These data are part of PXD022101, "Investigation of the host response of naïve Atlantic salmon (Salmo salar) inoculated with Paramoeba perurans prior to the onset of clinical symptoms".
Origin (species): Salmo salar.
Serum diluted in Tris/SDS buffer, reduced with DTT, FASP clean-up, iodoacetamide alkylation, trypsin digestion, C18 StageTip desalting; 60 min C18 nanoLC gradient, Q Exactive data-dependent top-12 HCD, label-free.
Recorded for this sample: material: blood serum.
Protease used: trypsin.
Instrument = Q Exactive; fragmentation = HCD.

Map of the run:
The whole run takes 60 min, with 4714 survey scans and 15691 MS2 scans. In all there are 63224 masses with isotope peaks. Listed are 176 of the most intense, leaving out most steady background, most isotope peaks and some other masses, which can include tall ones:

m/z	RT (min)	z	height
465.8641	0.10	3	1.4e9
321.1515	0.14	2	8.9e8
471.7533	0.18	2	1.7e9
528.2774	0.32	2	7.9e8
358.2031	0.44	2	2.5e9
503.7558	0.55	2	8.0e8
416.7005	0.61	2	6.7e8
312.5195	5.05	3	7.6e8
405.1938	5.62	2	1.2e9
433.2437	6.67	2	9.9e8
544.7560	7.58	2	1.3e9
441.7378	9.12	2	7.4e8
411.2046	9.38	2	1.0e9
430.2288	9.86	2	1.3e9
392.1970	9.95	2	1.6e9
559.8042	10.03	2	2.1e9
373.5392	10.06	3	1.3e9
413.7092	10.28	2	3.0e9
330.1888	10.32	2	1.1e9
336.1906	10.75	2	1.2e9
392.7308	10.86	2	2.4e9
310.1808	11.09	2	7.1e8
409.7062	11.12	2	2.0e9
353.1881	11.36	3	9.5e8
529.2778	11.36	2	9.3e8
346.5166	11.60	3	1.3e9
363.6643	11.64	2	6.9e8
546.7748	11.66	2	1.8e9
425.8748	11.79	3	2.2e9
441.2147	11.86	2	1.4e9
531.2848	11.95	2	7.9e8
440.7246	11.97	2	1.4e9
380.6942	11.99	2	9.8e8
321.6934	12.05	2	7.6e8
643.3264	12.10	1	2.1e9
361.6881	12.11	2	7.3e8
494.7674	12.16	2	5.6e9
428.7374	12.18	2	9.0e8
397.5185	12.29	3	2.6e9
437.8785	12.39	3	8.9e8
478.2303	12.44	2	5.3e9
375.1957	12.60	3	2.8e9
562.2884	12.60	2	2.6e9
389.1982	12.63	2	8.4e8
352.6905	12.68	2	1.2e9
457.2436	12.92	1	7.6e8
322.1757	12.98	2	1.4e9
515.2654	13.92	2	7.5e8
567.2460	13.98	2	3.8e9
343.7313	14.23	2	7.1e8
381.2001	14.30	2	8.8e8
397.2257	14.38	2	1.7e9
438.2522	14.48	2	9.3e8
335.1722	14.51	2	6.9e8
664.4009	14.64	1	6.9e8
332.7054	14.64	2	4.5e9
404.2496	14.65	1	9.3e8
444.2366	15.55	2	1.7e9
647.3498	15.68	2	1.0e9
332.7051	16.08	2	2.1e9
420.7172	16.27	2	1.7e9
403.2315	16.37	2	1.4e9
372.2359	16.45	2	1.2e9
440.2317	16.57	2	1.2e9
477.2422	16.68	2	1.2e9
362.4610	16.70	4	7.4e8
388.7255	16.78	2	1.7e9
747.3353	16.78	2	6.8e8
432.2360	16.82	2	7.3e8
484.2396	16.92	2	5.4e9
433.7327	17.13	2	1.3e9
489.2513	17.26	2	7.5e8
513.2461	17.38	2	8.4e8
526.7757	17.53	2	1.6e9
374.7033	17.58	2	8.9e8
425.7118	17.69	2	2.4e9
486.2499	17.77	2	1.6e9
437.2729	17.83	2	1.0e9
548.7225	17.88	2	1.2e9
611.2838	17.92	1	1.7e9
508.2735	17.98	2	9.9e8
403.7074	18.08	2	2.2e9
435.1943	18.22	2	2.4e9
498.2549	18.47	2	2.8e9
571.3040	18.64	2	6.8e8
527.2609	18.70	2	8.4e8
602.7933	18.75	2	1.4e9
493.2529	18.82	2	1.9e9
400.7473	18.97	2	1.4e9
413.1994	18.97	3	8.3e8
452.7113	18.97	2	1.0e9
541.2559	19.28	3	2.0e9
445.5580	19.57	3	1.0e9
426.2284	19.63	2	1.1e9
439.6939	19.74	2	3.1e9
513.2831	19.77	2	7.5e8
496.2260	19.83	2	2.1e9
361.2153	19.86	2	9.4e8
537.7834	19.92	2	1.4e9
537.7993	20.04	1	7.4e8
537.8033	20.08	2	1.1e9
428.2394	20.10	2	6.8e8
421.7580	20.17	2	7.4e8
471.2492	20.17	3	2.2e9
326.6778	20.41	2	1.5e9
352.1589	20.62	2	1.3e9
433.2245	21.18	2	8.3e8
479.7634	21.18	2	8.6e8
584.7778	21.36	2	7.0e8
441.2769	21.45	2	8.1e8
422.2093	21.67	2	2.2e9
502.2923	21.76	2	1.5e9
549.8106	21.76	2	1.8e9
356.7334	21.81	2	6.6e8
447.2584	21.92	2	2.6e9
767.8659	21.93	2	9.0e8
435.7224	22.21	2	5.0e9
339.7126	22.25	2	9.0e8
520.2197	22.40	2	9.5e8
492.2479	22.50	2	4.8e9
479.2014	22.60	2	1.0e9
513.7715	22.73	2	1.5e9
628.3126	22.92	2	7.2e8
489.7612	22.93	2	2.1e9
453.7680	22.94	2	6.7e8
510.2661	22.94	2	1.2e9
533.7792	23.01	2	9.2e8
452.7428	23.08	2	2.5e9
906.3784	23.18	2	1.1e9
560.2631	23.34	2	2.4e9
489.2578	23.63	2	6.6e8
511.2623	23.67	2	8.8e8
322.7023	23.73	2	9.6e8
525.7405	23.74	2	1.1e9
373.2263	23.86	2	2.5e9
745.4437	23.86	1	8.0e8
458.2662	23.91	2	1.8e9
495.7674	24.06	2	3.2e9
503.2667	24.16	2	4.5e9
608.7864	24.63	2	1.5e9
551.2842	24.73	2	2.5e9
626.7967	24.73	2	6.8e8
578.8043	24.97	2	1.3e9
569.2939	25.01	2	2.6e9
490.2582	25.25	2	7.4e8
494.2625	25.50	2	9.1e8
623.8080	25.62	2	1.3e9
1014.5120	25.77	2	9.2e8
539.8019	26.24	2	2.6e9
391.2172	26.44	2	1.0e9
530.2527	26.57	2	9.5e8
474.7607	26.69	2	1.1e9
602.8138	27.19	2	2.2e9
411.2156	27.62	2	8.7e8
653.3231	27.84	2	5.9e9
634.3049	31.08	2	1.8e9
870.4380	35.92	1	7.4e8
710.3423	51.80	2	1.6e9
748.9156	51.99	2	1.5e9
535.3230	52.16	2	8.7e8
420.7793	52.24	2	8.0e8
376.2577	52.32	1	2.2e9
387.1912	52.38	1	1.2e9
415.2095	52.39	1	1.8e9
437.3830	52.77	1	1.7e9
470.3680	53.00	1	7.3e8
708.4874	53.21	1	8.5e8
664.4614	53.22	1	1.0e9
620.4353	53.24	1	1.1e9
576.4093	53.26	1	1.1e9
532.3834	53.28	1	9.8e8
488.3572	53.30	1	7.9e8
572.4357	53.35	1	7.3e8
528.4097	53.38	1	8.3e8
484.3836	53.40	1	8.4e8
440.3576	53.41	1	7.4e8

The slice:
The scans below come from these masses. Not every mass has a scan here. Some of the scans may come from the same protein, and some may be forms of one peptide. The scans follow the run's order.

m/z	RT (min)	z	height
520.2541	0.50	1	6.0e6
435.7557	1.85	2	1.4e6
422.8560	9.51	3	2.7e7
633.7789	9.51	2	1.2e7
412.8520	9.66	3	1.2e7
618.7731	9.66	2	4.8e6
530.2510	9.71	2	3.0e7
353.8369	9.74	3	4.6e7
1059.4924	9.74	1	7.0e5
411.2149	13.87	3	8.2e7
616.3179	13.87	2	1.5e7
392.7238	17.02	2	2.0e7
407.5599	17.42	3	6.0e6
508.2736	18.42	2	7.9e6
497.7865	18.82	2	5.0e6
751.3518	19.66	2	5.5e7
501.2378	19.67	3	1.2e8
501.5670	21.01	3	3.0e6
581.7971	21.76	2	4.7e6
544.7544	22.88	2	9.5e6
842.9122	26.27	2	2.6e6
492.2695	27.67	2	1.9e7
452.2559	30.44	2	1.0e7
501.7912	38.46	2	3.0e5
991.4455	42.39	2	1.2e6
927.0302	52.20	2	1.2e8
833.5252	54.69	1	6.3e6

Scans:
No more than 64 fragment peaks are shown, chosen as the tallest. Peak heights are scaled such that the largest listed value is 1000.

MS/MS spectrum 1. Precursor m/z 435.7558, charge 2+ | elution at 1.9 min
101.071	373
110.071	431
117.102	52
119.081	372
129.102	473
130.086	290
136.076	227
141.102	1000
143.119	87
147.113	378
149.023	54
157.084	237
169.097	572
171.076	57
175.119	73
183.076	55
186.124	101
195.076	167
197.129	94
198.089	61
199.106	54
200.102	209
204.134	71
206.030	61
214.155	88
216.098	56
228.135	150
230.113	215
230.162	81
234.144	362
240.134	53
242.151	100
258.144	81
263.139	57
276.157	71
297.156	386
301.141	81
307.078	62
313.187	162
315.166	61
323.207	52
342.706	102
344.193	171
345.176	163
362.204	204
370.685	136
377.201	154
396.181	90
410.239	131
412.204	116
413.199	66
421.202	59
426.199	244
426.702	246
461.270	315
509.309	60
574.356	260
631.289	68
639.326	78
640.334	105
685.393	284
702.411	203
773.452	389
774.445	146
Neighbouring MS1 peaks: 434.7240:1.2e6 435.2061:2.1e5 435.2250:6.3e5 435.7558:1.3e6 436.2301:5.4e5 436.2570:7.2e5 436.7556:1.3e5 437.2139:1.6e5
Assigned peaks:
147.11  y1
234.14  y2
362.20  y3
461.27  y4
574.36  y5
702.41  y6
773.45  y7
169.10  b2
297.16  b3
410.24  b4
509.31  b5
129.10  y1-18
130.09  y1-17
344.19  y3-18
345.18  y3-17
685.39  y6-17
342.71  y6-18^2
141.10  a2
198.09  int QS-18
200.10  int AQ
214.16  int QI-28
216.10  int QS
228.14  int VQ
242.15  int QI
313.19  int AQI
315.17  int VQS
101.07  imm. Q
Potential peptides:
1. PAQIVQSK (very high, 99%)
Source protein: Alpha-2-macroglobulin (LOC106612537, A0ABM3FAY5)

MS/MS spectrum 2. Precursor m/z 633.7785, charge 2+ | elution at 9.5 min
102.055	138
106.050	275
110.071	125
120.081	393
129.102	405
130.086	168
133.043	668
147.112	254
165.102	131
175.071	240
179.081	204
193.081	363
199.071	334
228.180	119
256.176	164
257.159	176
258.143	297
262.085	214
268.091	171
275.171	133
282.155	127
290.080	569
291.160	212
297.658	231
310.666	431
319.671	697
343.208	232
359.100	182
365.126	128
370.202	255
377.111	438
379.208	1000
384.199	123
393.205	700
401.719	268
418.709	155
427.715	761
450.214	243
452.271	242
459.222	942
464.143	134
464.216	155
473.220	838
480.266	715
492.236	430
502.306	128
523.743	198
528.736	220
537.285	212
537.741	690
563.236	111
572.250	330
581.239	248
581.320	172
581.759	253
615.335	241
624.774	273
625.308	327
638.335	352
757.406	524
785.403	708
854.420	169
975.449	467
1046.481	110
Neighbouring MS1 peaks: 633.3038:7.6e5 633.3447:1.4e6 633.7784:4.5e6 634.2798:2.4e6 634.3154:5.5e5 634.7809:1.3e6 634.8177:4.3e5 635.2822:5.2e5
Assigned peaks:
106.05  y1
193.08  y2
256.18  b2
343.21  b3
480.27  b4
291.16  b5^2
638.34  b6
319.67  b6^2
785.40  b7
393.21  b7^2
473.22  b8^2
537.74  b9^2
175.07  y2-18
464.14  y4-18
282.16  b5-18^2
310.67  b6-18^2
384.20  b7-18^2
464.22  b8-18^2
528.74  b9-18^2
572.25  b10-18^2
228.18  a2
452.27  a4
757.41  a7
624.77  p-18^2
262.09  int C[Carbamidomethyl]E-28
290.08  int C[Carbamidomethyl]E
359.10  int C[Carbamidomethyl]ES-18
365.13  int GFC[Carbamidomethyl]
377.11  int C[Carbamidomethyl]ES
102.06  imm. E
110.07  imm. H
120.08  imm. F
133.04  imm. C(cam)
Potential peptides:
1. RVSHTGFC[Carbamidomethyl]ESS (very high, 99%)
Source protein: Plasma retinol-binding protein II (LOC106578982, A0A1S3NEB8)

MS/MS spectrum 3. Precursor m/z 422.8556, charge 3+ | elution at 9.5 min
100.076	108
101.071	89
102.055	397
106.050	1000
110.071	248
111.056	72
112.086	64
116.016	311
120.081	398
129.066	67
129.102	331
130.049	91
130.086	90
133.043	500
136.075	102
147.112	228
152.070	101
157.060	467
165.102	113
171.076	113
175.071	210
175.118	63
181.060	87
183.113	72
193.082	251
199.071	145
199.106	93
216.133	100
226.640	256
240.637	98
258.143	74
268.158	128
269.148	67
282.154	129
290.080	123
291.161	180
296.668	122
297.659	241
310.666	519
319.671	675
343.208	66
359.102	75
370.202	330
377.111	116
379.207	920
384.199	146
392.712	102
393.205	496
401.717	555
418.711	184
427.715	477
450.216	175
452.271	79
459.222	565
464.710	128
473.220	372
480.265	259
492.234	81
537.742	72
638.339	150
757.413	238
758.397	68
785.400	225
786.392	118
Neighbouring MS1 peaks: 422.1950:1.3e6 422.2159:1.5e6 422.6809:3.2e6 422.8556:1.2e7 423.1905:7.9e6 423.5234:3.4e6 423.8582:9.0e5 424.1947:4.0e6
The same neutral mass as scan 2, at another charge and at about the same time. The peaks in common include scan 2's b6, b6^2, b7, b7^2, b8^2, b9^2, y1 and y2.
Assigned peaks:
106.05  y1
193.08  y2
343.21  b3
480.27  b4
240.64  b4^2
291.16  b5^2
638.34  b6
319.67  b6^2
785.40  b7
393.21  b7^2
473.22  b8^2
537.74  b9^2
175.07  y2-18
120.08  b2-17^2
282.15  b5-18^2
310.67  b6-18^2
384.20  b7-18^2
464.71  b8-17^2
452.27  a4
757.41  a7
359.10  int C[Carbamidomethyl]ES-18
377.11  int C[Carbamidomethyl]ES
102.06  imm. E
110.07  imm. H
112.09  imm. R-17
133.04  imm. C(cam)
Potential peptides:
1. RVSHTGFC[Carbamidomethyl]ESS (very high, 99%)
Source protein: Plasma retinol-binding protein II (LOC106578982, A0A1S3NEB8)

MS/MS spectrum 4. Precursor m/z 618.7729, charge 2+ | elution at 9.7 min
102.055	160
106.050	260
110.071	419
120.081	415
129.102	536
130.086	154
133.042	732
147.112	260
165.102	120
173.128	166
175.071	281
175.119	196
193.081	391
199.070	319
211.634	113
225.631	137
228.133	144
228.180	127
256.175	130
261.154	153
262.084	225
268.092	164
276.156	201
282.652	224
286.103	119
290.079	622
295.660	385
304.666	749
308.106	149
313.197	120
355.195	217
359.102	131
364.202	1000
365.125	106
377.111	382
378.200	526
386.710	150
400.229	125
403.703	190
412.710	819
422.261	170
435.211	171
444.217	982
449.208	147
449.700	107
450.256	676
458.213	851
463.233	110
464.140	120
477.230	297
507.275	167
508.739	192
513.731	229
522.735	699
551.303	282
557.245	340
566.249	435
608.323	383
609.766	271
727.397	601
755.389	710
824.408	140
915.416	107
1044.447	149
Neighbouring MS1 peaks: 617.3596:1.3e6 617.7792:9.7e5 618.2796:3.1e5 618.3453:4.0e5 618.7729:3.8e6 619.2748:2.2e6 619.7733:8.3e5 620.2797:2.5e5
Assigned peaks:
106.05  y1
193.08  y2
256.18  b2
313.20  b3
450.26  b4
551.30  b5
276.16  b5^2
608.32  b6
304.67  b6^2
755.39  b7
378.20  b7^2
915.42  b8
458.21  b8^2
1044.45  b9
522.74  b9^2
566.25  b10^2
175.07  y2-18
464.14  y4-18
295.66  b6-18^2
449.21  b8-18^2
449.70  b8-17^2
513.73  b9-18^2
557.25  b10-18^2
228.18  a2
422.26  a4
727.40  a7
609.77  p-18^2
262.08  int C[Carbamidomethyl]E-28
290.08  int C[Carbamidomethyl]E
308.11  int FC[Carbamidomethyl]
359.10  int C[Carbamidomethyl]ES-18
365.13  int GFC[Carbamidomethyl]
377.11  int C[Carbamidomethyl]ES
102.06  imm. E
110.07  imm. H
120.08  imm. F
133.04  imm. C(cam)
Potential peptides:
1. RVGHTGFC[Carbamidomethyl]ESS (very high, 99%)
Source protein: a variant or close relative of Plasma retinol-binding protein II (LOC106578982, A0A1S3NEB8)

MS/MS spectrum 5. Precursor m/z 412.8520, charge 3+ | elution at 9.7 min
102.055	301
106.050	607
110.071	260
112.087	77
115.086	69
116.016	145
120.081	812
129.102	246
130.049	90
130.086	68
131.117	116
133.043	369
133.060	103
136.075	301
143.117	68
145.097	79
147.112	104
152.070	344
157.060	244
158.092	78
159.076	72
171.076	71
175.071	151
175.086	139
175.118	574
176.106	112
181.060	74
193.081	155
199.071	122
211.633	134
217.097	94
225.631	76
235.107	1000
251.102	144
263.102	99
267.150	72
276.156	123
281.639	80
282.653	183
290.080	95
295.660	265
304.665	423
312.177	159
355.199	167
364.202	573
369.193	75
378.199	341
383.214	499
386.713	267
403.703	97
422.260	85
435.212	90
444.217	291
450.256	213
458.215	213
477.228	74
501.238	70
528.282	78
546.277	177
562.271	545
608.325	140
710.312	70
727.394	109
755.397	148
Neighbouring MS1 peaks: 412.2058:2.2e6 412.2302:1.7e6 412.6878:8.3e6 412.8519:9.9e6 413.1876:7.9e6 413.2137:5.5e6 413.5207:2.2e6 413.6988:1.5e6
Same neutral mass as scan 4, in a different charge state and at about the same time. Recurring here: that scan's b5^2, b6, b6^2, b7, b7^2, b8^2, y1 and y2.
Assigned peaks:
106.05  y1
193.08  y2
450.26  b4
225.63  b4^2
276.16  b5^2
608.33  b6
304.67  b6^2
755.40  b7
378.20  b7^2
458.22  b8^2
175.07  y2-18
120.08  b2-17^2
267.15  b5-18^2
295.66  b6-18^2
369.19  b7-18^2
422.26  a4
727.39  a7
102.06  imm. E
110.07  imm. H
112.09  imm. R-17
133.04  imm. C(cam)
Potential peptides:
1. RVGHTGFC[Carbamidomethyl]ESS (very high, 99%)
Source protein: a variant or close relative of Plasma retinol-binding protein II (LOC106578982, A0A1S3NEB8)

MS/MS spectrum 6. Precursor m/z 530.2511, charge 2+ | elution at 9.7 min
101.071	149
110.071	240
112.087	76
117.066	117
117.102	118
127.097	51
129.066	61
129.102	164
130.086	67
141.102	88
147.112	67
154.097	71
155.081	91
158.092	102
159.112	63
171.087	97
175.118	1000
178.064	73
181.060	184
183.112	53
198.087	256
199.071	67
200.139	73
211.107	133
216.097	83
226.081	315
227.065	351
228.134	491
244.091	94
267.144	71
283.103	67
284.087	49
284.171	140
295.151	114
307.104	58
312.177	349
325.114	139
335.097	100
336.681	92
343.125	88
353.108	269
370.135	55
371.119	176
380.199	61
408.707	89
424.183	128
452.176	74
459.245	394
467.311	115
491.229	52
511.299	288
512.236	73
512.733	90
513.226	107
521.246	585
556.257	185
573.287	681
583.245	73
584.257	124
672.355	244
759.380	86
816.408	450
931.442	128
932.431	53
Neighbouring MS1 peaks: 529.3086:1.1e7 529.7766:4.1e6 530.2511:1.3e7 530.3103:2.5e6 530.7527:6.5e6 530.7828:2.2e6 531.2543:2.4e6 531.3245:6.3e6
Assigned peaks:
175.12  y1
312.18  y2
459.25  y3
573.29  y4
672.36  y5
336.68  y5^2
759.38  y6
380.20  y6^2
816.41  y7
408.71  y7^2
931.44  y8
244.09  b2
158.09  y1-17
295.15  y2-17
556.26  y4-17
226.08  b2-18
227.07  b2-17
283.10  b3-18
284.09  b3-17
370.14  b4-18
371.12  b4-17
583.25  b6-18
101.07  a1
216.10  a2
521.25  p-18^2
110.07  imm. H
112.09  imm. R-17
Potential peptides:
1. QDGSVNFHR (very high, 99%)
Source protein: Microfibril-associated glycoprotein 4-like isoform X1 (LOC106591053, A0A1S3QCJ5)

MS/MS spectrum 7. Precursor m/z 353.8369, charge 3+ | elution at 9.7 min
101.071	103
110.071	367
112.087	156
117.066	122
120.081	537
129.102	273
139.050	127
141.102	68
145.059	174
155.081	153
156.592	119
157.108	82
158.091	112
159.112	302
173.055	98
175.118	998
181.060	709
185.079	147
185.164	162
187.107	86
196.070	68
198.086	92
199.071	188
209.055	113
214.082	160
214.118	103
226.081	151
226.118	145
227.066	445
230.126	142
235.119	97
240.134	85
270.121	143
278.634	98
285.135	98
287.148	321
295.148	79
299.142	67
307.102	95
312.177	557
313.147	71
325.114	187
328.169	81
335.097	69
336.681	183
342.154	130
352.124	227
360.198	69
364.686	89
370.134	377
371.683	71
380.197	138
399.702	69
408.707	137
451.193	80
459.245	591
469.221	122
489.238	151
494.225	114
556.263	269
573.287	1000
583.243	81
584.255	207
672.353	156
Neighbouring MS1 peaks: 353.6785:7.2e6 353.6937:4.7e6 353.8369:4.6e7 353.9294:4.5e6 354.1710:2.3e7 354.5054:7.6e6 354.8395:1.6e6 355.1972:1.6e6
The same neutral mass as scan 6, at another charge and at about the same time. Shared peaks include scan 6's y1, y2, y3, y4, y5, y5^2, y6^2 and y7^2.
Assigned peaks:
175.12  y1
312.18  y2
156.59  y2^2
459.25  y3
230.13  y3^2
573.29  y4
287.15  y4^2
672.35  y5
336.68  y5^2
380.20  y6^2
408.71  y7^2
157.11  y1-18
158.09  y1-17
295.15  y2-17
556.26  y4-17
278.63  y4-17^2
328.17  y5-17^2
371.68  y6-17^2
399.70  y7-18^2
226.08  b2-18
227.07  b2-17
370.13  b4-18
583.24  b6-18
101.07  a1
117.07  int GS-28
145.06  int GS
159.11  int SV-28
173.06  int DG
187.11  int SV
214.12  int VN
285.14  int FH
110.07  imm. H
112.09  imm. R-17
120.08  imm. F
Potential peptides:
1. QDGSVNFHR (very high, 99%)
Source protein: Microfibril-associated glycoprotein 4-like isoform X1 (LOC106591053, A0A1S3QCJ5)

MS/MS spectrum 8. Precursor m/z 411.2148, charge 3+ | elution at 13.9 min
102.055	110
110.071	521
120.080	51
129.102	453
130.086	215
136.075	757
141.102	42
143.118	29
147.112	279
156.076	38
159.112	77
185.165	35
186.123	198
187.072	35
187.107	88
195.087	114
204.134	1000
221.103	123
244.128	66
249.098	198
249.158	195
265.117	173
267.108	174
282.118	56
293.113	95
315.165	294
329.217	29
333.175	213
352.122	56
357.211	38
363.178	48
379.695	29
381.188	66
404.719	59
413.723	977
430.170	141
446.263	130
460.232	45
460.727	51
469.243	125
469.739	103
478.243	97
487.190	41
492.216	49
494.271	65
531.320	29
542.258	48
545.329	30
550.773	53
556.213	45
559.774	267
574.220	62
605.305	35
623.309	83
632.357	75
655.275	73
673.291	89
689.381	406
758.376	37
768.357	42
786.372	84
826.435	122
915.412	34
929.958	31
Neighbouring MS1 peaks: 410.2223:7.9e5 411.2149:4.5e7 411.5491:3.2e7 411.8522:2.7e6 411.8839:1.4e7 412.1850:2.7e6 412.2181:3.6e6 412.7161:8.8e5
Assigned peaks:
147.11  y1
204.13  y2
333.18  y3
446.26  y4
545.33  y5
632.36  y6
689.38  y7
826.44  y8
413.72  y8^2
478.24  y9^2
559.77  y10^2
786.37  b7
129.10  y1-18
130.09  y1-17
186.12  y2-18
187.11  y2-17
315.17  y3-18
404.72  y8-18^2
469.24  y9-18^2
550.77  y10-18^2
768.36  b7-18
249.16  a2
758.38  a7
187.07  int EG
195.09  int HG
244.13  int GSV
249.10  int EH-18
265.12  int YE-28
267.11  int EH
282.12  int HGS
293.11  int YE
357.21  int GSVI
381.19  int HGSV
430.17  int YEH
487.19  int YEHG
102.06  imm. E
110.07  imm. H
136.08  imm. Y
Potential peptides:
1. IYEHGSVIEGK (very high, 99%)
Source protein: Alpha-2-macroglobulin (LOC106612537, A0ABM3FAY5)

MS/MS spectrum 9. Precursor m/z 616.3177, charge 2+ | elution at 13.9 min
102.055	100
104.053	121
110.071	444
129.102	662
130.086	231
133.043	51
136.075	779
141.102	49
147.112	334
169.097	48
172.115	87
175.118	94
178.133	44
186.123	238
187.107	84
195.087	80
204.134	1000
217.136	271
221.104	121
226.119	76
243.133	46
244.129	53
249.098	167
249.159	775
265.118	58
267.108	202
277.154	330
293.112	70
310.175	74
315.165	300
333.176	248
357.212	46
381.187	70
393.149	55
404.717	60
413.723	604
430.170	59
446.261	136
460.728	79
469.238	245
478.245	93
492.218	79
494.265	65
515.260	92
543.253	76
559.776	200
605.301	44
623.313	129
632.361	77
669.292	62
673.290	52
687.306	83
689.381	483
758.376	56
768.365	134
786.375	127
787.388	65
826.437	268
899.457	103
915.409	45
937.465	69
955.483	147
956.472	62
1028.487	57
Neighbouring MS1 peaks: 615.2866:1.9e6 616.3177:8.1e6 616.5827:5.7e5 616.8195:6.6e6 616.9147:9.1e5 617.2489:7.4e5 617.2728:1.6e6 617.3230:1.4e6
Same neutral mass as scan 8, at another charge and at about the same time. Recurring here: scan 8's y3, y4, y6, y7, y8, y8^2, y9^2 and y10^2.
Assigned peaks:
147.11  y1
204.13  y2
333.18  y3
446.26  y4
632.36  y6
689.38  y7
826.44  y8
413.72  y8^2
955.48  y9
478.25  y9^2
559.78  y10^2
277.15  b2
543.25  b4
687.31  b6
786.38  b7
899.46  b8
129.10  y1-18
130.09  y1-17
186.12  y2-18
187.11  y2-17
315.17  y3-18
404.72  y8-18^2
937.47  y9-18
469.24  y9-18^2
669.29  b6-18
768.37  b7-18
249.16  a2
515.26  a4
758.38  a7
195.09  int HG
226.12  int GSV-18
243.13  int IE
244.13  int GSV
249.10  int EH-18
265.12  int YE-28
267.11  int EH
293.11  int YE
357.21  int GSVI
381.19  int HGSV
430.17  int YEH
102.06  imm. E
110.07  imm. H
136.08  imm. Y
Potential peptides:
1. IYEHGSVIEGK (very high, 99%)
Source protein: Alpha-2-macroglobulin (LOC106612537, A0ABM3FAY5)

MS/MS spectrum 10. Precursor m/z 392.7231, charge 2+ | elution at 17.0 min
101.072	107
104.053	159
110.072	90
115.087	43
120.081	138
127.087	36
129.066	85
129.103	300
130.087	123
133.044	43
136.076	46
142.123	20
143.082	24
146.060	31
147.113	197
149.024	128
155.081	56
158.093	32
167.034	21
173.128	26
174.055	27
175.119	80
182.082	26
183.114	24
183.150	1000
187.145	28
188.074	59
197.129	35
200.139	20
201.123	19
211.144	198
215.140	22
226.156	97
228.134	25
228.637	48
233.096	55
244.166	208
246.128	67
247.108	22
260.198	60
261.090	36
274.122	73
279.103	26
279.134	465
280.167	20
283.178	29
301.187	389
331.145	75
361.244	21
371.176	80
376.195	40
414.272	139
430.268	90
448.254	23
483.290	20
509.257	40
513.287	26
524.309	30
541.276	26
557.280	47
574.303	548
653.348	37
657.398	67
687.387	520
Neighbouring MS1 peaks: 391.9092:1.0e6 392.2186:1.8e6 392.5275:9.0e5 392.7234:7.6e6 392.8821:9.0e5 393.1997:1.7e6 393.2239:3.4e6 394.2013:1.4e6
Assigned peaks:
147.11  y1
244.17  y2
301.19  y3
414.27  y4
574.30  y5
687.39  y6
211.14  b2
371.18  b3
541.28  b5
129.10  y1-18
130.09  y1-17
226.16  y2-18
283.18  y3-18
557.28  y5-17
183.15  a2
513.29  a5
127.09  int GP-28
155.08  int GP
246.13  int IC[Carbamidomethyl]-28
274.12  int IC[Carbamidomethyl]
331.15  int C[Carbamidomethyl]LG
133.04  imm. C(cam)
Potential peptides:
1. PIC[Carbamidomethyl]LGPK (very high, 99%)
Source protein: Coagulation factor IX (f9b, A0A1S3RIB5)

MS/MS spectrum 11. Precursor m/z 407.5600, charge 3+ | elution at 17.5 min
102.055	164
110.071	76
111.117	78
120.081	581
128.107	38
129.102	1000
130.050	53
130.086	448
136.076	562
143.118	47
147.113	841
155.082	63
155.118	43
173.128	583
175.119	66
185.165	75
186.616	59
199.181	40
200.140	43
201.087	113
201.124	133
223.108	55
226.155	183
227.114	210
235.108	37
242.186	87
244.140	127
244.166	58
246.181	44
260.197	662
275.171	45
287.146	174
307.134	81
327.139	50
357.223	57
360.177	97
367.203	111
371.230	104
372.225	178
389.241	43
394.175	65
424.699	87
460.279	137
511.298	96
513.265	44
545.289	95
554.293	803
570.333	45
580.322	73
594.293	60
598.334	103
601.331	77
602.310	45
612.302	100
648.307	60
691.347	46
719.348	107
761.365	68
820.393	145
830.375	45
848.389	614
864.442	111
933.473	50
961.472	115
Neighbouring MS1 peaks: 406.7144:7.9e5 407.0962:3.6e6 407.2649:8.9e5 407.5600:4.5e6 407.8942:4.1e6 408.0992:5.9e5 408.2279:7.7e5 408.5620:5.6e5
Assigned peaks:
147.11  y1
260.20  y2
389.24  y3
460.28  y4
864.44  y8
554.29  y10^2
201.12  b2
357.22  b3
511.30  b5
598.33  b6
961.47  b9
129.10  y1-18
130.09  y1-17
242.19  y2-18
371.23  y3-18
545.29  y10-18^2
580.32  b6-18
173.13  a2
570.33  a6
933.47  a9
155.08  int PG
201.09  int AE
235.11  int YA
244.14  int SR
102.06  imm. E
136.08  imm. Y
Potential peptides:
1. LSRPGSYAEIK (very high, 99%)
Source protein: Glyceraldehyde-3-phosphate dehydrogenase (LOC123723662, A0ABM3EU83)

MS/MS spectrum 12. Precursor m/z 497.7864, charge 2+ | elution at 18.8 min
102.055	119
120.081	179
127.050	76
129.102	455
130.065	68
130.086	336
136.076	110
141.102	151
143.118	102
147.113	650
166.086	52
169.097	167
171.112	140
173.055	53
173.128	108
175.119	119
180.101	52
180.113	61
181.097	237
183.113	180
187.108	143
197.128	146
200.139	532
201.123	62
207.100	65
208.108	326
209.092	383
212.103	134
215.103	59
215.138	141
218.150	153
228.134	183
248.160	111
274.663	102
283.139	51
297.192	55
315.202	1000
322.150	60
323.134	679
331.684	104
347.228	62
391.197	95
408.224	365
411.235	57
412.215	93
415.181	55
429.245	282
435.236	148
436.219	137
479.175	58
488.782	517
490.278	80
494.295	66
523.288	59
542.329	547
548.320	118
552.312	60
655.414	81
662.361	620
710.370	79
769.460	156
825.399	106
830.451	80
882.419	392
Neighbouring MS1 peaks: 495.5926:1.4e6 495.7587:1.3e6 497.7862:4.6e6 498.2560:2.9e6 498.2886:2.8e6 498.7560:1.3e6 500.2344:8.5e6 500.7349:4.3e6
Assigned peaks:
147.11  y1
218.15  y2
315.20  y3
429.25  y4
542.33  y5
655.41  y6
769.46  y7
129.10  y1-18
130.09  y1-17
200.14  y2-18
201.12  y2-17
297.19  y3-18
411.24  y4-18
412.22  y4-17
208.11  b2-18
209.09  b2-17
322.15  b3-18
323.13  b3-17
435.24  b4-18
436.22  b4-17
548.32  b5-18
662.36  b6-18
830.45  b8-18
488.78  p-18^2
141.10  int PA-28
169.10  int PA
212.10  int PN
228.13  int NI
283.14  int NPA
552.31  int PNILN
Potential peptides:
1. QPNILNPAK (very high, 99%)
Source protein: Interleukin 1 receptor accessory protein (il-1racp, Q70YG5)
Looks chimeric with: IGDSEFVTK, 2+, precursor 498.25. Ions: b2 171.11, y2 248.16, y3 347.23, y4 494.30, y6 710.37, y7 825.40, y8 882.42

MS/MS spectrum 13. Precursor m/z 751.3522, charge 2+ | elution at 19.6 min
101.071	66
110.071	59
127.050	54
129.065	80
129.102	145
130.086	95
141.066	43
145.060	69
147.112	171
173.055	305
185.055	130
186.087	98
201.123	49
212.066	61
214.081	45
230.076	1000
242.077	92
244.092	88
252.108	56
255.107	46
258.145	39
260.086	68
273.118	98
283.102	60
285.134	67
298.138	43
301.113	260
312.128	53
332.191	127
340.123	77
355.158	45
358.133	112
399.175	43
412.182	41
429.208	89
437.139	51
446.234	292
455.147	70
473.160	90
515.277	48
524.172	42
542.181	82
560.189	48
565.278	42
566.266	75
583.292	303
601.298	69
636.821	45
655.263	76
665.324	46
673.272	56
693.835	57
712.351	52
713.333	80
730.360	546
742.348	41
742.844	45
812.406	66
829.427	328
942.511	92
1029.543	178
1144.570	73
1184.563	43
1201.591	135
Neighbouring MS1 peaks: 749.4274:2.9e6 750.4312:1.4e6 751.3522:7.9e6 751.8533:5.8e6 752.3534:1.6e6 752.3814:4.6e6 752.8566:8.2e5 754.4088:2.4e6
Assigned peaks:
147.11  y1
332.19  y3
446.23  y4
583.29  y5
730.36  y6
829.43  y7
942.51  y8
1029.54  y9
515.28  y9^2
1144.57  y10
1201.59  y11
601.30  y11^2
636.82  y12^2
665.32  y13^2
693.84  y14^2
173.06  b2
230.08  b3
301.11  b4
358.13  b5
473.16  b6
560.19  b7
673.27  b8
129.10  y1-18
130.09  y1-17
258.15  y2-17
429.21  y4-17
566.27  y5-17
713.33  y6-17
812.41  y7-17
1184.56  y11-17
212.07  b3-18
283.10  b4-18
340.12  b5-18
455.15  b6-18
542.18  b7-18
655.26  b8-18
145.06  a2
273.12  a4
742.35  p-18^2
742.84  p-17^2
129.07  int GA
186.09  int GQ
201.12  int SL
242.08  int GDS-18
244.09  int AGD
252.11  int HN
260.09  int GDS
285.13  int FH
399.18  int FHN
101.07  imm. Q
110.07  imm. H
Potential peptides:
1. DGGAGDSLVFHNGQK (very high, 99%)
Source protein: Microfibril-associated glycoprotein 4-like isoform X1 (LOC106591053, A0A1S3QCJ5)

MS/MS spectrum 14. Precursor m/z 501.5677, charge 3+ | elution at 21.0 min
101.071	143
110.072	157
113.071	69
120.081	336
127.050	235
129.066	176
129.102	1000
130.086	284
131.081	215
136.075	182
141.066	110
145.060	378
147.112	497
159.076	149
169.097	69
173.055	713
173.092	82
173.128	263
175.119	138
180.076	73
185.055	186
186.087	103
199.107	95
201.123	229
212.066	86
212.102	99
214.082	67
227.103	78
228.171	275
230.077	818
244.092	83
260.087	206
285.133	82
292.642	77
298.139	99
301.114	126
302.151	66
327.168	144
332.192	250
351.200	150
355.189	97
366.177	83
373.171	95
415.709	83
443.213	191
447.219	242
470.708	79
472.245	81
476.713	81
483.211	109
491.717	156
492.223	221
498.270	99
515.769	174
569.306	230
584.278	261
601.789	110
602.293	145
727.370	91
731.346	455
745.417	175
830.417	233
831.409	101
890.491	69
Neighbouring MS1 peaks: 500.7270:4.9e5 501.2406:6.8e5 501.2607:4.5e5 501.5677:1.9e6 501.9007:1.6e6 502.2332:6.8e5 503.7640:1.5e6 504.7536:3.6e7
Against scan 13, this peptide measures about 0.99 Da heavier. Recurring here: that scan's b2, b3, b4, y1 and y3. Moved by the same mass, divided by the ion's charge: scan 13's y4 to 447.22, y5 to 584.28, y6 to 731.35, y7 to 830.42, y9^2 to 515.77.
Assigned peaks:
147.11  y1
332.19  y3
447.22  y4
584.28  y5
292.64  y5^2
731.35  y6
366.18  y6^2
830.42  y7
415.71  y7^2
515.77  y9^2
601.79  y11^2
173.06  b2
230.08  b3
301.11  b4
129.10  y1-18
130.09  y1-17
212.07  b3-18
145.06  a2
129.07  int GA
173.13  int SL-28
186.09  int GQ
201.12  int SL
244.09  int AGD
260.09  int GDS
285.13  int FH
373.17  int GDSL
101.07  imm. Q
110.07  imm. H
120.08  imm. F
602.29  y11^2 isotope
Potential peptides:
1. DGGAGDSLVFHN[Deamidated]GQK (very high, 98%)
Source protein: Microfibril-associated glycoprotein 4-like isoform X1 (LOC106591053, A0A1S3QCJ5)

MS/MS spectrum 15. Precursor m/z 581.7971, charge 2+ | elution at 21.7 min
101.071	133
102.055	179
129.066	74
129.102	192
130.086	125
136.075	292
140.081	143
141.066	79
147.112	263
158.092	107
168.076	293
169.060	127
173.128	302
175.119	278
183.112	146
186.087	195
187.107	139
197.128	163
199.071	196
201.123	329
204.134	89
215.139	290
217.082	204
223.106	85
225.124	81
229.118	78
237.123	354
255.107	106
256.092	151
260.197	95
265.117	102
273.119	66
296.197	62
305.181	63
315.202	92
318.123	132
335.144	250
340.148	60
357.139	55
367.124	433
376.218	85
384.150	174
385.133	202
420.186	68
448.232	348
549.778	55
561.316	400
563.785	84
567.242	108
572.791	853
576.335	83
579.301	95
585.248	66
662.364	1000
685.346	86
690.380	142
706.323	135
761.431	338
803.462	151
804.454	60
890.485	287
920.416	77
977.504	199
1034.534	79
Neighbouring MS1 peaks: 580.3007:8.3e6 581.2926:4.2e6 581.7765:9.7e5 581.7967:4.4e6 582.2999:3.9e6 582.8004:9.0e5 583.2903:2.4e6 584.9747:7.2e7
Assigned peaks:
175.12  y1
335.14  y2
448.23  y3
561.32  y4
662.36  y5
761.43  y6
977.50  y8
1034.53  y9
186.09  b2
273.12  b3
318.12  y2-17
168.08  b2-18
169.06  b2-17
255.11  b3-18
256.09  b3-17
384.15  b4-18
385.13  b4-17
585.25  b6-17
101.07  a1
158.09  a2
572.79  p-18^2
173.13  int VT-28
183.11  int VT-18
197.13  int TL-18
199.07  int SE-18
201.12  int VT
215.14  int TL
217.08  int SE
229.12  int EV
102.06  imm. E
Potential peptides:
1. QGSEVTLIC[Carbamidomethyl]R (very high, 99%)
Source protein: Interleukin 1 receptor accessory protein (il-1racp, Q70YG5)

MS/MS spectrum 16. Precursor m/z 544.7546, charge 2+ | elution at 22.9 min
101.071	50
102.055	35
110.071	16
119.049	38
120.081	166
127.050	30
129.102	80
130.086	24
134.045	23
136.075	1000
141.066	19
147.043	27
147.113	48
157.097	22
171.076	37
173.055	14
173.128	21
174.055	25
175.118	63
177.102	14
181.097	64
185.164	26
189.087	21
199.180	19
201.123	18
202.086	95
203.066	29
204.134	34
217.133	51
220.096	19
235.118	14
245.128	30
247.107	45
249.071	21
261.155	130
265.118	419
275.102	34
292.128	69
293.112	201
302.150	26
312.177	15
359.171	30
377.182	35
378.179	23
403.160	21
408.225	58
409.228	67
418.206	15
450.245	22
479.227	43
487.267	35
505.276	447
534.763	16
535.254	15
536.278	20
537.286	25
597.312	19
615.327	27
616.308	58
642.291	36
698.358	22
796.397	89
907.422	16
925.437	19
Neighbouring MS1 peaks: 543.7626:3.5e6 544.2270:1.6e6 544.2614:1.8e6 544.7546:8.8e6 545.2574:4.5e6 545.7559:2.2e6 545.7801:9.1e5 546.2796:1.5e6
Assigned peaks:
147.11  y1
204.13  y2
261.16  y3
408.23  y4
505.28  y5
796.40  y7
925.44  y8
293.11  b2
129.10  y1-18
130.09  y1-17
616.31  y6-17
907.42  y8-18
275.10  b2-18
265.12  a2
217.13  int PF-28
245.13  int PF
292.13  int YQ
302.15  int PFG
359.17  int PFGG
101.07  imm. Q
102.06  imm. E
120.08  imm. F
136.08  imm. Y
Potential peptides:
1. YEYQPFGGK (very high, 99%)
Source protein: WD repeat-containing protein 1 isoform X1 (LOC106583413, A0A1S3P5Z1)

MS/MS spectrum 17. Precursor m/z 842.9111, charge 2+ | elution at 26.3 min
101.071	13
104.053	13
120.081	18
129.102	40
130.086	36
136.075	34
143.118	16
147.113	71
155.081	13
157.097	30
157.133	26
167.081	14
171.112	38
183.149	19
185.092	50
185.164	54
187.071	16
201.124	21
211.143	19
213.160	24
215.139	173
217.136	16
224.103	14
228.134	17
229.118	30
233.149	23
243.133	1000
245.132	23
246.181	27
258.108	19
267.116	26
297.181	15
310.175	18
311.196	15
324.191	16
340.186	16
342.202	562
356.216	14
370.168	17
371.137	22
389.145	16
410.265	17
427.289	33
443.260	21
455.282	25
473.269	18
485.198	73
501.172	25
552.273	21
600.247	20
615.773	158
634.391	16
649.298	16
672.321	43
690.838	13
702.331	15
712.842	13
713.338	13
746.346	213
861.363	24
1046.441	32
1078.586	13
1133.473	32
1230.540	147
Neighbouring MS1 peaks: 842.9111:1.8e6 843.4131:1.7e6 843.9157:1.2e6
Assigned peaks:
147.11  y1
246.18  y2
649.30  y5
746.35  y6
861.36  y7
1046.44  y9
1133.47  y10
1230.54  y11
615.77  y11^2
672.32  y12^2
243.13  b2
342.20  b3
455.28  b4
129.10  y1-18
130.09  y1-17
712.84  y13-18^2
713.34  y13-17^2
324.19  b3-18
215.14  a2
427.29  a4
157.10  int PS-28
167.08  int PS-18
183.15  int LP-28
185.09  int PS
185.16  int VL-28
201.12  int EV-28
211.14  int LP
213.16  int VL
229.12  int EV
371.14  int C[Carbamidomethyl]EV-18
389.15  int C[Carbamidomethyl]EV
485.20  int PSGQD
501.17  int PNC[Carbamidomethyl]E
600.25  int PNC[Carbamidomethyl]EV
101.07  imm. Q
Potential peptides:
1. LEVLPSGQDPNC[Carbamidomethyl]EVK (very high, 99%)
Source protein: Interleukin 1 receptor accessory protein (il-1racp, Q70YG5)

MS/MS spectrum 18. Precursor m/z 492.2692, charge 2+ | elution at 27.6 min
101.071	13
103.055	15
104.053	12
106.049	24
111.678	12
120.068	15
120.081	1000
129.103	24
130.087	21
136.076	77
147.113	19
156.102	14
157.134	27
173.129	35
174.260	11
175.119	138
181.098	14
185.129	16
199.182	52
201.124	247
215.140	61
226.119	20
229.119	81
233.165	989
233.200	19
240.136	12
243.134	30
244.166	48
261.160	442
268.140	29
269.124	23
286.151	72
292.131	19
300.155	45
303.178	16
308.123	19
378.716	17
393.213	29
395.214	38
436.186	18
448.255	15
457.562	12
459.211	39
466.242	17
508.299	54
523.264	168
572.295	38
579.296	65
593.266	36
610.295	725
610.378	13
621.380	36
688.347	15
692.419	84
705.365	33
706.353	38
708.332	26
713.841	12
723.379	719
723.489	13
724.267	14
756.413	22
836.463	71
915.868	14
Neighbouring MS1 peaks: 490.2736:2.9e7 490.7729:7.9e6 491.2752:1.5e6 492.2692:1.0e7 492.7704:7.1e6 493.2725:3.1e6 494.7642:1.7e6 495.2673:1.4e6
Assigned peaks:
175.12  y1
303.18  y2
466.24  y3
523.26  y4
610.30  y5
723.38  y6
836.46  y7
261.16  b2
286.15  y2-17
593.27  y5-17
705.37  y6-18
706.35  y6-17
233.17  a2
173.13  int IS-28
201.12  int IS
292.13  int YQ
308.12  int SGY
436.19  int SGYQ
101.07  imm. Q
120.08  imm. F
136.08  imm. Y
Potential peptides:
1. FLISGYQR (very high, 99%)
Source protein: Alpha-2-macroglobulin (LOC106612537, A0ABM3FAY5)

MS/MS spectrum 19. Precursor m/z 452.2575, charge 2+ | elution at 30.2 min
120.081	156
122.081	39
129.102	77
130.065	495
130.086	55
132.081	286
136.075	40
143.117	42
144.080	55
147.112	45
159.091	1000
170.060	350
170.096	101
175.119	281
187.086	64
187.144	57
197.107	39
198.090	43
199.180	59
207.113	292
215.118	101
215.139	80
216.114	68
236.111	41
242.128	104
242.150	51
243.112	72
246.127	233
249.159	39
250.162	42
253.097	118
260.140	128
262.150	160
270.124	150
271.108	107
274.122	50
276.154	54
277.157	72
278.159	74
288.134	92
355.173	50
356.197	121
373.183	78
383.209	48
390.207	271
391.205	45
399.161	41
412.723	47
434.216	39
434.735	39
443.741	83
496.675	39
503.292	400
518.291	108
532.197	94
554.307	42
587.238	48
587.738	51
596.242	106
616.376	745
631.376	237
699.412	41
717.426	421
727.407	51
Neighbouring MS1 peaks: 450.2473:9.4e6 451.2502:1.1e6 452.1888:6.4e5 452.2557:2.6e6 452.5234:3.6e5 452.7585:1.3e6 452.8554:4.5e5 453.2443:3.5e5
Assigned peaks:
175.12  y1
262.15  y2
390.21  y3
503.29  y4
616.38  y5
717.43  y6
288.13  b2
373.18  y3-17
699.41  y6-18
270.12  b2-18
383.21  b3-18
260.14  a2
443.74  p-17^2
187.14  int TL-28
215.14  int TL
242.15  int IQ
159.09  imm. W
Potential peptides:
1. WTLIQSR (very high, 99%)
Source protein: Microfibril-associated glycoprotein 4-like isoform X1 (LOC106591053, A0A1S3QCJ5)

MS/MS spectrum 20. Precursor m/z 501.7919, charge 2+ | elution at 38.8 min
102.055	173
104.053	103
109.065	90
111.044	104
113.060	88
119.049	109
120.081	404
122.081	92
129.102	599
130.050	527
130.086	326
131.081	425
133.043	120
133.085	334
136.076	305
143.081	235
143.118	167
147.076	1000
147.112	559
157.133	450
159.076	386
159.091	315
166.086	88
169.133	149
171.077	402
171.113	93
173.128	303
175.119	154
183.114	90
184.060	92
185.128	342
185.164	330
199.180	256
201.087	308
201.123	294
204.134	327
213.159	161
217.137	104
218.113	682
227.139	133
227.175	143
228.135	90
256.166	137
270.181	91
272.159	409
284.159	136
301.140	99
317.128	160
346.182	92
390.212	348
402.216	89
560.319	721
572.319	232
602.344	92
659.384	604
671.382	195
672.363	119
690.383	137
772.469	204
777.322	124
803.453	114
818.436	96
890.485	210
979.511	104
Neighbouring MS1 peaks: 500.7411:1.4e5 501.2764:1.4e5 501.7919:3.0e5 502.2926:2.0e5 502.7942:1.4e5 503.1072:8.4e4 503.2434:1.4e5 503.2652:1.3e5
Assigned peaks: none made
Potential peptides: unknown

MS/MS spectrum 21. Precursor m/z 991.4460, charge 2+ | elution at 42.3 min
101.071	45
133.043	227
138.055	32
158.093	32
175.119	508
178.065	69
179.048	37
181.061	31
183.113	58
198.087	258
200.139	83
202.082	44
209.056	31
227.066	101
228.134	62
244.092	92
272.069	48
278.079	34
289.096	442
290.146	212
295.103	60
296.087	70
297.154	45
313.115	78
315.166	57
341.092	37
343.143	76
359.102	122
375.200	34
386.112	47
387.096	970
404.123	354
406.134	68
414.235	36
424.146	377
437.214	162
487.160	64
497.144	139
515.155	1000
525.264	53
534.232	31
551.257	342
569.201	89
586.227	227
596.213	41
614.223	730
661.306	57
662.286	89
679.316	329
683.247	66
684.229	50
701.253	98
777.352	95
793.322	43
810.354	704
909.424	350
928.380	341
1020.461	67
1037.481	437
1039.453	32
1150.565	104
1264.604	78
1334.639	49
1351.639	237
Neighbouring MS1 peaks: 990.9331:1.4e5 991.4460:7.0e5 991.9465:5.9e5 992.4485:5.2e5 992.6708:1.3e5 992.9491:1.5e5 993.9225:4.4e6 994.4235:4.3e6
Assigned peaks:
175.12  y1
290.15  y2
437.21  y3
551.26  y4
679.32  y5
810.35  y6
909.42  y7
1037.48  y8
1150.57  y9
1264.60  y10
1351.64  y11
244.09  b2
404.12  b3
158.09  y1-17
534.23  y4-17
661.31  y5-18
662.29  y5-17
793.32  y6-17
1020.46  y8-17
227.07  b2-17
386.11  b3-18
387.10  b3-17
515.16  b4-17
614.22  b5-17
701.25  b6-17
928.38  b8-17
101.07  a1
200.14  int QV-28
202.08  int SN
228.13  int QV
289.10  int C[Carbamidomethyl]Q
297.15  int QVS-18
315.17  int QVS
414.24  int VSNI
133.04  imm. C(cam)
Potential peptides:
1. QDC[Carbamidomethyl]QVSNIQVMQNFDR (very high, 99%)
Source protein: Plasma retinol-binding protein II (LOC106578982, A0A1S3NEB8)

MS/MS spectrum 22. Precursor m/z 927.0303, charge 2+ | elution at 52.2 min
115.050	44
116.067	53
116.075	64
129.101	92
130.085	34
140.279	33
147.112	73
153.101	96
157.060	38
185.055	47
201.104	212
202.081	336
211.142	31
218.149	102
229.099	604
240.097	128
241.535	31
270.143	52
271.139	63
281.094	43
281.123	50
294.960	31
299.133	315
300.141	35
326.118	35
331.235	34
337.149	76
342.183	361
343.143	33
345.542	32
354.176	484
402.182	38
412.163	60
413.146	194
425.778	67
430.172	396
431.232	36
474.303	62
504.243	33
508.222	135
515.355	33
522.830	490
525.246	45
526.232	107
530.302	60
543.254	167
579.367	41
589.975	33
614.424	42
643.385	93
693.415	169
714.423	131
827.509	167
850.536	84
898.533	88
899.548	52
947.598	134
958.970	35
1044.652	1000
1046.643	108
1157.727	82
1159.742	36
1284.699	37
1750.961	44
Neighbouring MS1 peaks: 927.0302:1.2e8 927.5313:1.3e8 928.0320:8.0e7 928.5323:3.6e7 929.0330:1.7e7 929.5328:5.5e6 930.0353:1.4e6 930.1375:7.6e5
Assigned peaks: none made
Potential peptides: unidentified

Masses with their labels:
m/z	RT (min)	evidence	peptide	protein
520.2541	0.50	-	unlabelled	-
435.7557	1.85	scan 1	PAQIVQSK	Alpha-2-macroglobulin (A0ABM3FAY5)
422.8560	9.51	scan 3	RVSHTGFC[Carbamidomethyl]ESS	Plasma retinol-binding protein II (A0A1S3NEB8)
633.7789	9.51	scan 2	RVSHTGFC[Carbamidomethyl]ESS	Plasma retinol-binding protein II (A0A1S3NEB8)
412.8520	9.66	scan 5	RVGHTGFC[Carbamidomethyl]ESS	a variant or close relative of Plasma retinol-binding protein II (A0A1S3NEB8)
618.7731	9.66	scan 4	RVGHTGFC[Carbamidomethyl]ESS	a variant or close relative of Plasma retinol-binding protein II (A0A1S3NEB8)
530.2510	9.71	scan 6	QDGSVNFHR	Microfibril-associated glycoprotein 4-like isoform X1 (A0A1S3QCJ5)
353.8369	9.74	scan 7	QDGSVNFHR	Microfibril-associated glycoprotein 4-like isoform X1 (A0A1S3QCJ5)
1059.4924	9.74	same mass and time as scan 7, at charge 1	QDGSVNFHR	Microfibril-associated glycoprotein 4-like isoform X1 (A0A1S3QCJ5)
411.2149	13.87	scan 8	IYEHGSVIEGK	Alpha-2-macroglobulin (A0ABM3FAY5)
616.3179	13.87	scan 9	IYEHGSVIEGK	Alpha-2-macroglobulin (A0ABM3FAY5)
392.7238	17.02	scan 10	PIC[Carbamidomethyl]LGPK	f9b
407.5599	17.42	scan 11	LSRPGSYAEIK	Glyceraldehyde-3-phosphate dehydrogenase (A0ABM3EU83)
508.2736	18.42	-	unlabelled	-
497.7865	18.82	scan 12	QPNILNPAK	il-1racp
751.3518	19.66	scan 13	DGGAGDSLVFHNGQK	Microfibril-associated glycoprotein 4-like isoform X1 (A0A1S3QCJ5)
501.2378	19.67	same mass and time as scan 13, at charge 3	DGGAGDSLVFHNGQK	Microfibril-associated glycoprotein 4-like isoform X1 (A0A1S3QCJ5)
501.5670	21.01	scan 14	DGGAGDSLVFHN[Deamidated]GQK	Microfibril-associated glycoprotein 4-like isoform X1 (A0A1S3QCJ5)
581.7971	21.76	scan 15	QGSEVTLIC[Carbamidomethyl]R	il-1racp
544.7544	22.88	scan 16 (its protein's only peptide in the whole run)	YEYQPFGGK	WD repeat-containing protein 1 isoform X1 (A0A1S3P5Z1) (rests on one peptide)
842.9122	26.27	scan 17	LEVLPSGQDPNC[Carbamidomethyl]EVK	il-1racp
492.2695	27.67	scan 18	FLISGYQR	Alpha-2-macroglobulin (A0ABM3FAY5)
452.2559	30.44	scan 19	WTLIQSR	Microfibril-associated glycoprotein 4-like isoform X1 (A0A1S3QCJ5)
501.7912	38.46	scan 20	unlabelled	-
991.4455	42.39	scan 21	QDC[Carbamidomethyl]QVSNIQVMQNFDR	Plasma retinol-binding protein II (A0A1S3NEB8)
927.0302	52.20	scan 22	unlabelled	-
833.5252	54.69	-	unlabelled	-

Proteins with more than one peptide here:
- Scans 1, 8, 9 and 18: 3 peptides of Alpha-2-macroglobulin (LOC106612537, A0ABM3FAY5). These scans cover residues 367-377, 1032-1039 and 1081-1088 of its 1472 residues.
- Scans 2, 3, 4, 5 and 21: 3 peptides of Plasma retinol-binding protein II (LOC106578982, A0A1S3NEB8) or of its close relatives.
- Scans 6, 7, 13, 14 and 19: 3 peptides of Microfibril-associated glycoprotein 4-like isoform X1 (LOC106591053, A0A1S3QCJ5). These scans cover residues 64-79 and 150-164 of its 236 residues.
- Scans 12, 15 and 17: 3 peptides of Interleukin 1 receptor accessory protein (il-1racp, Q70YG5). These scans cover residues 141-155, 258-266 and 274-283 of its 568 residues.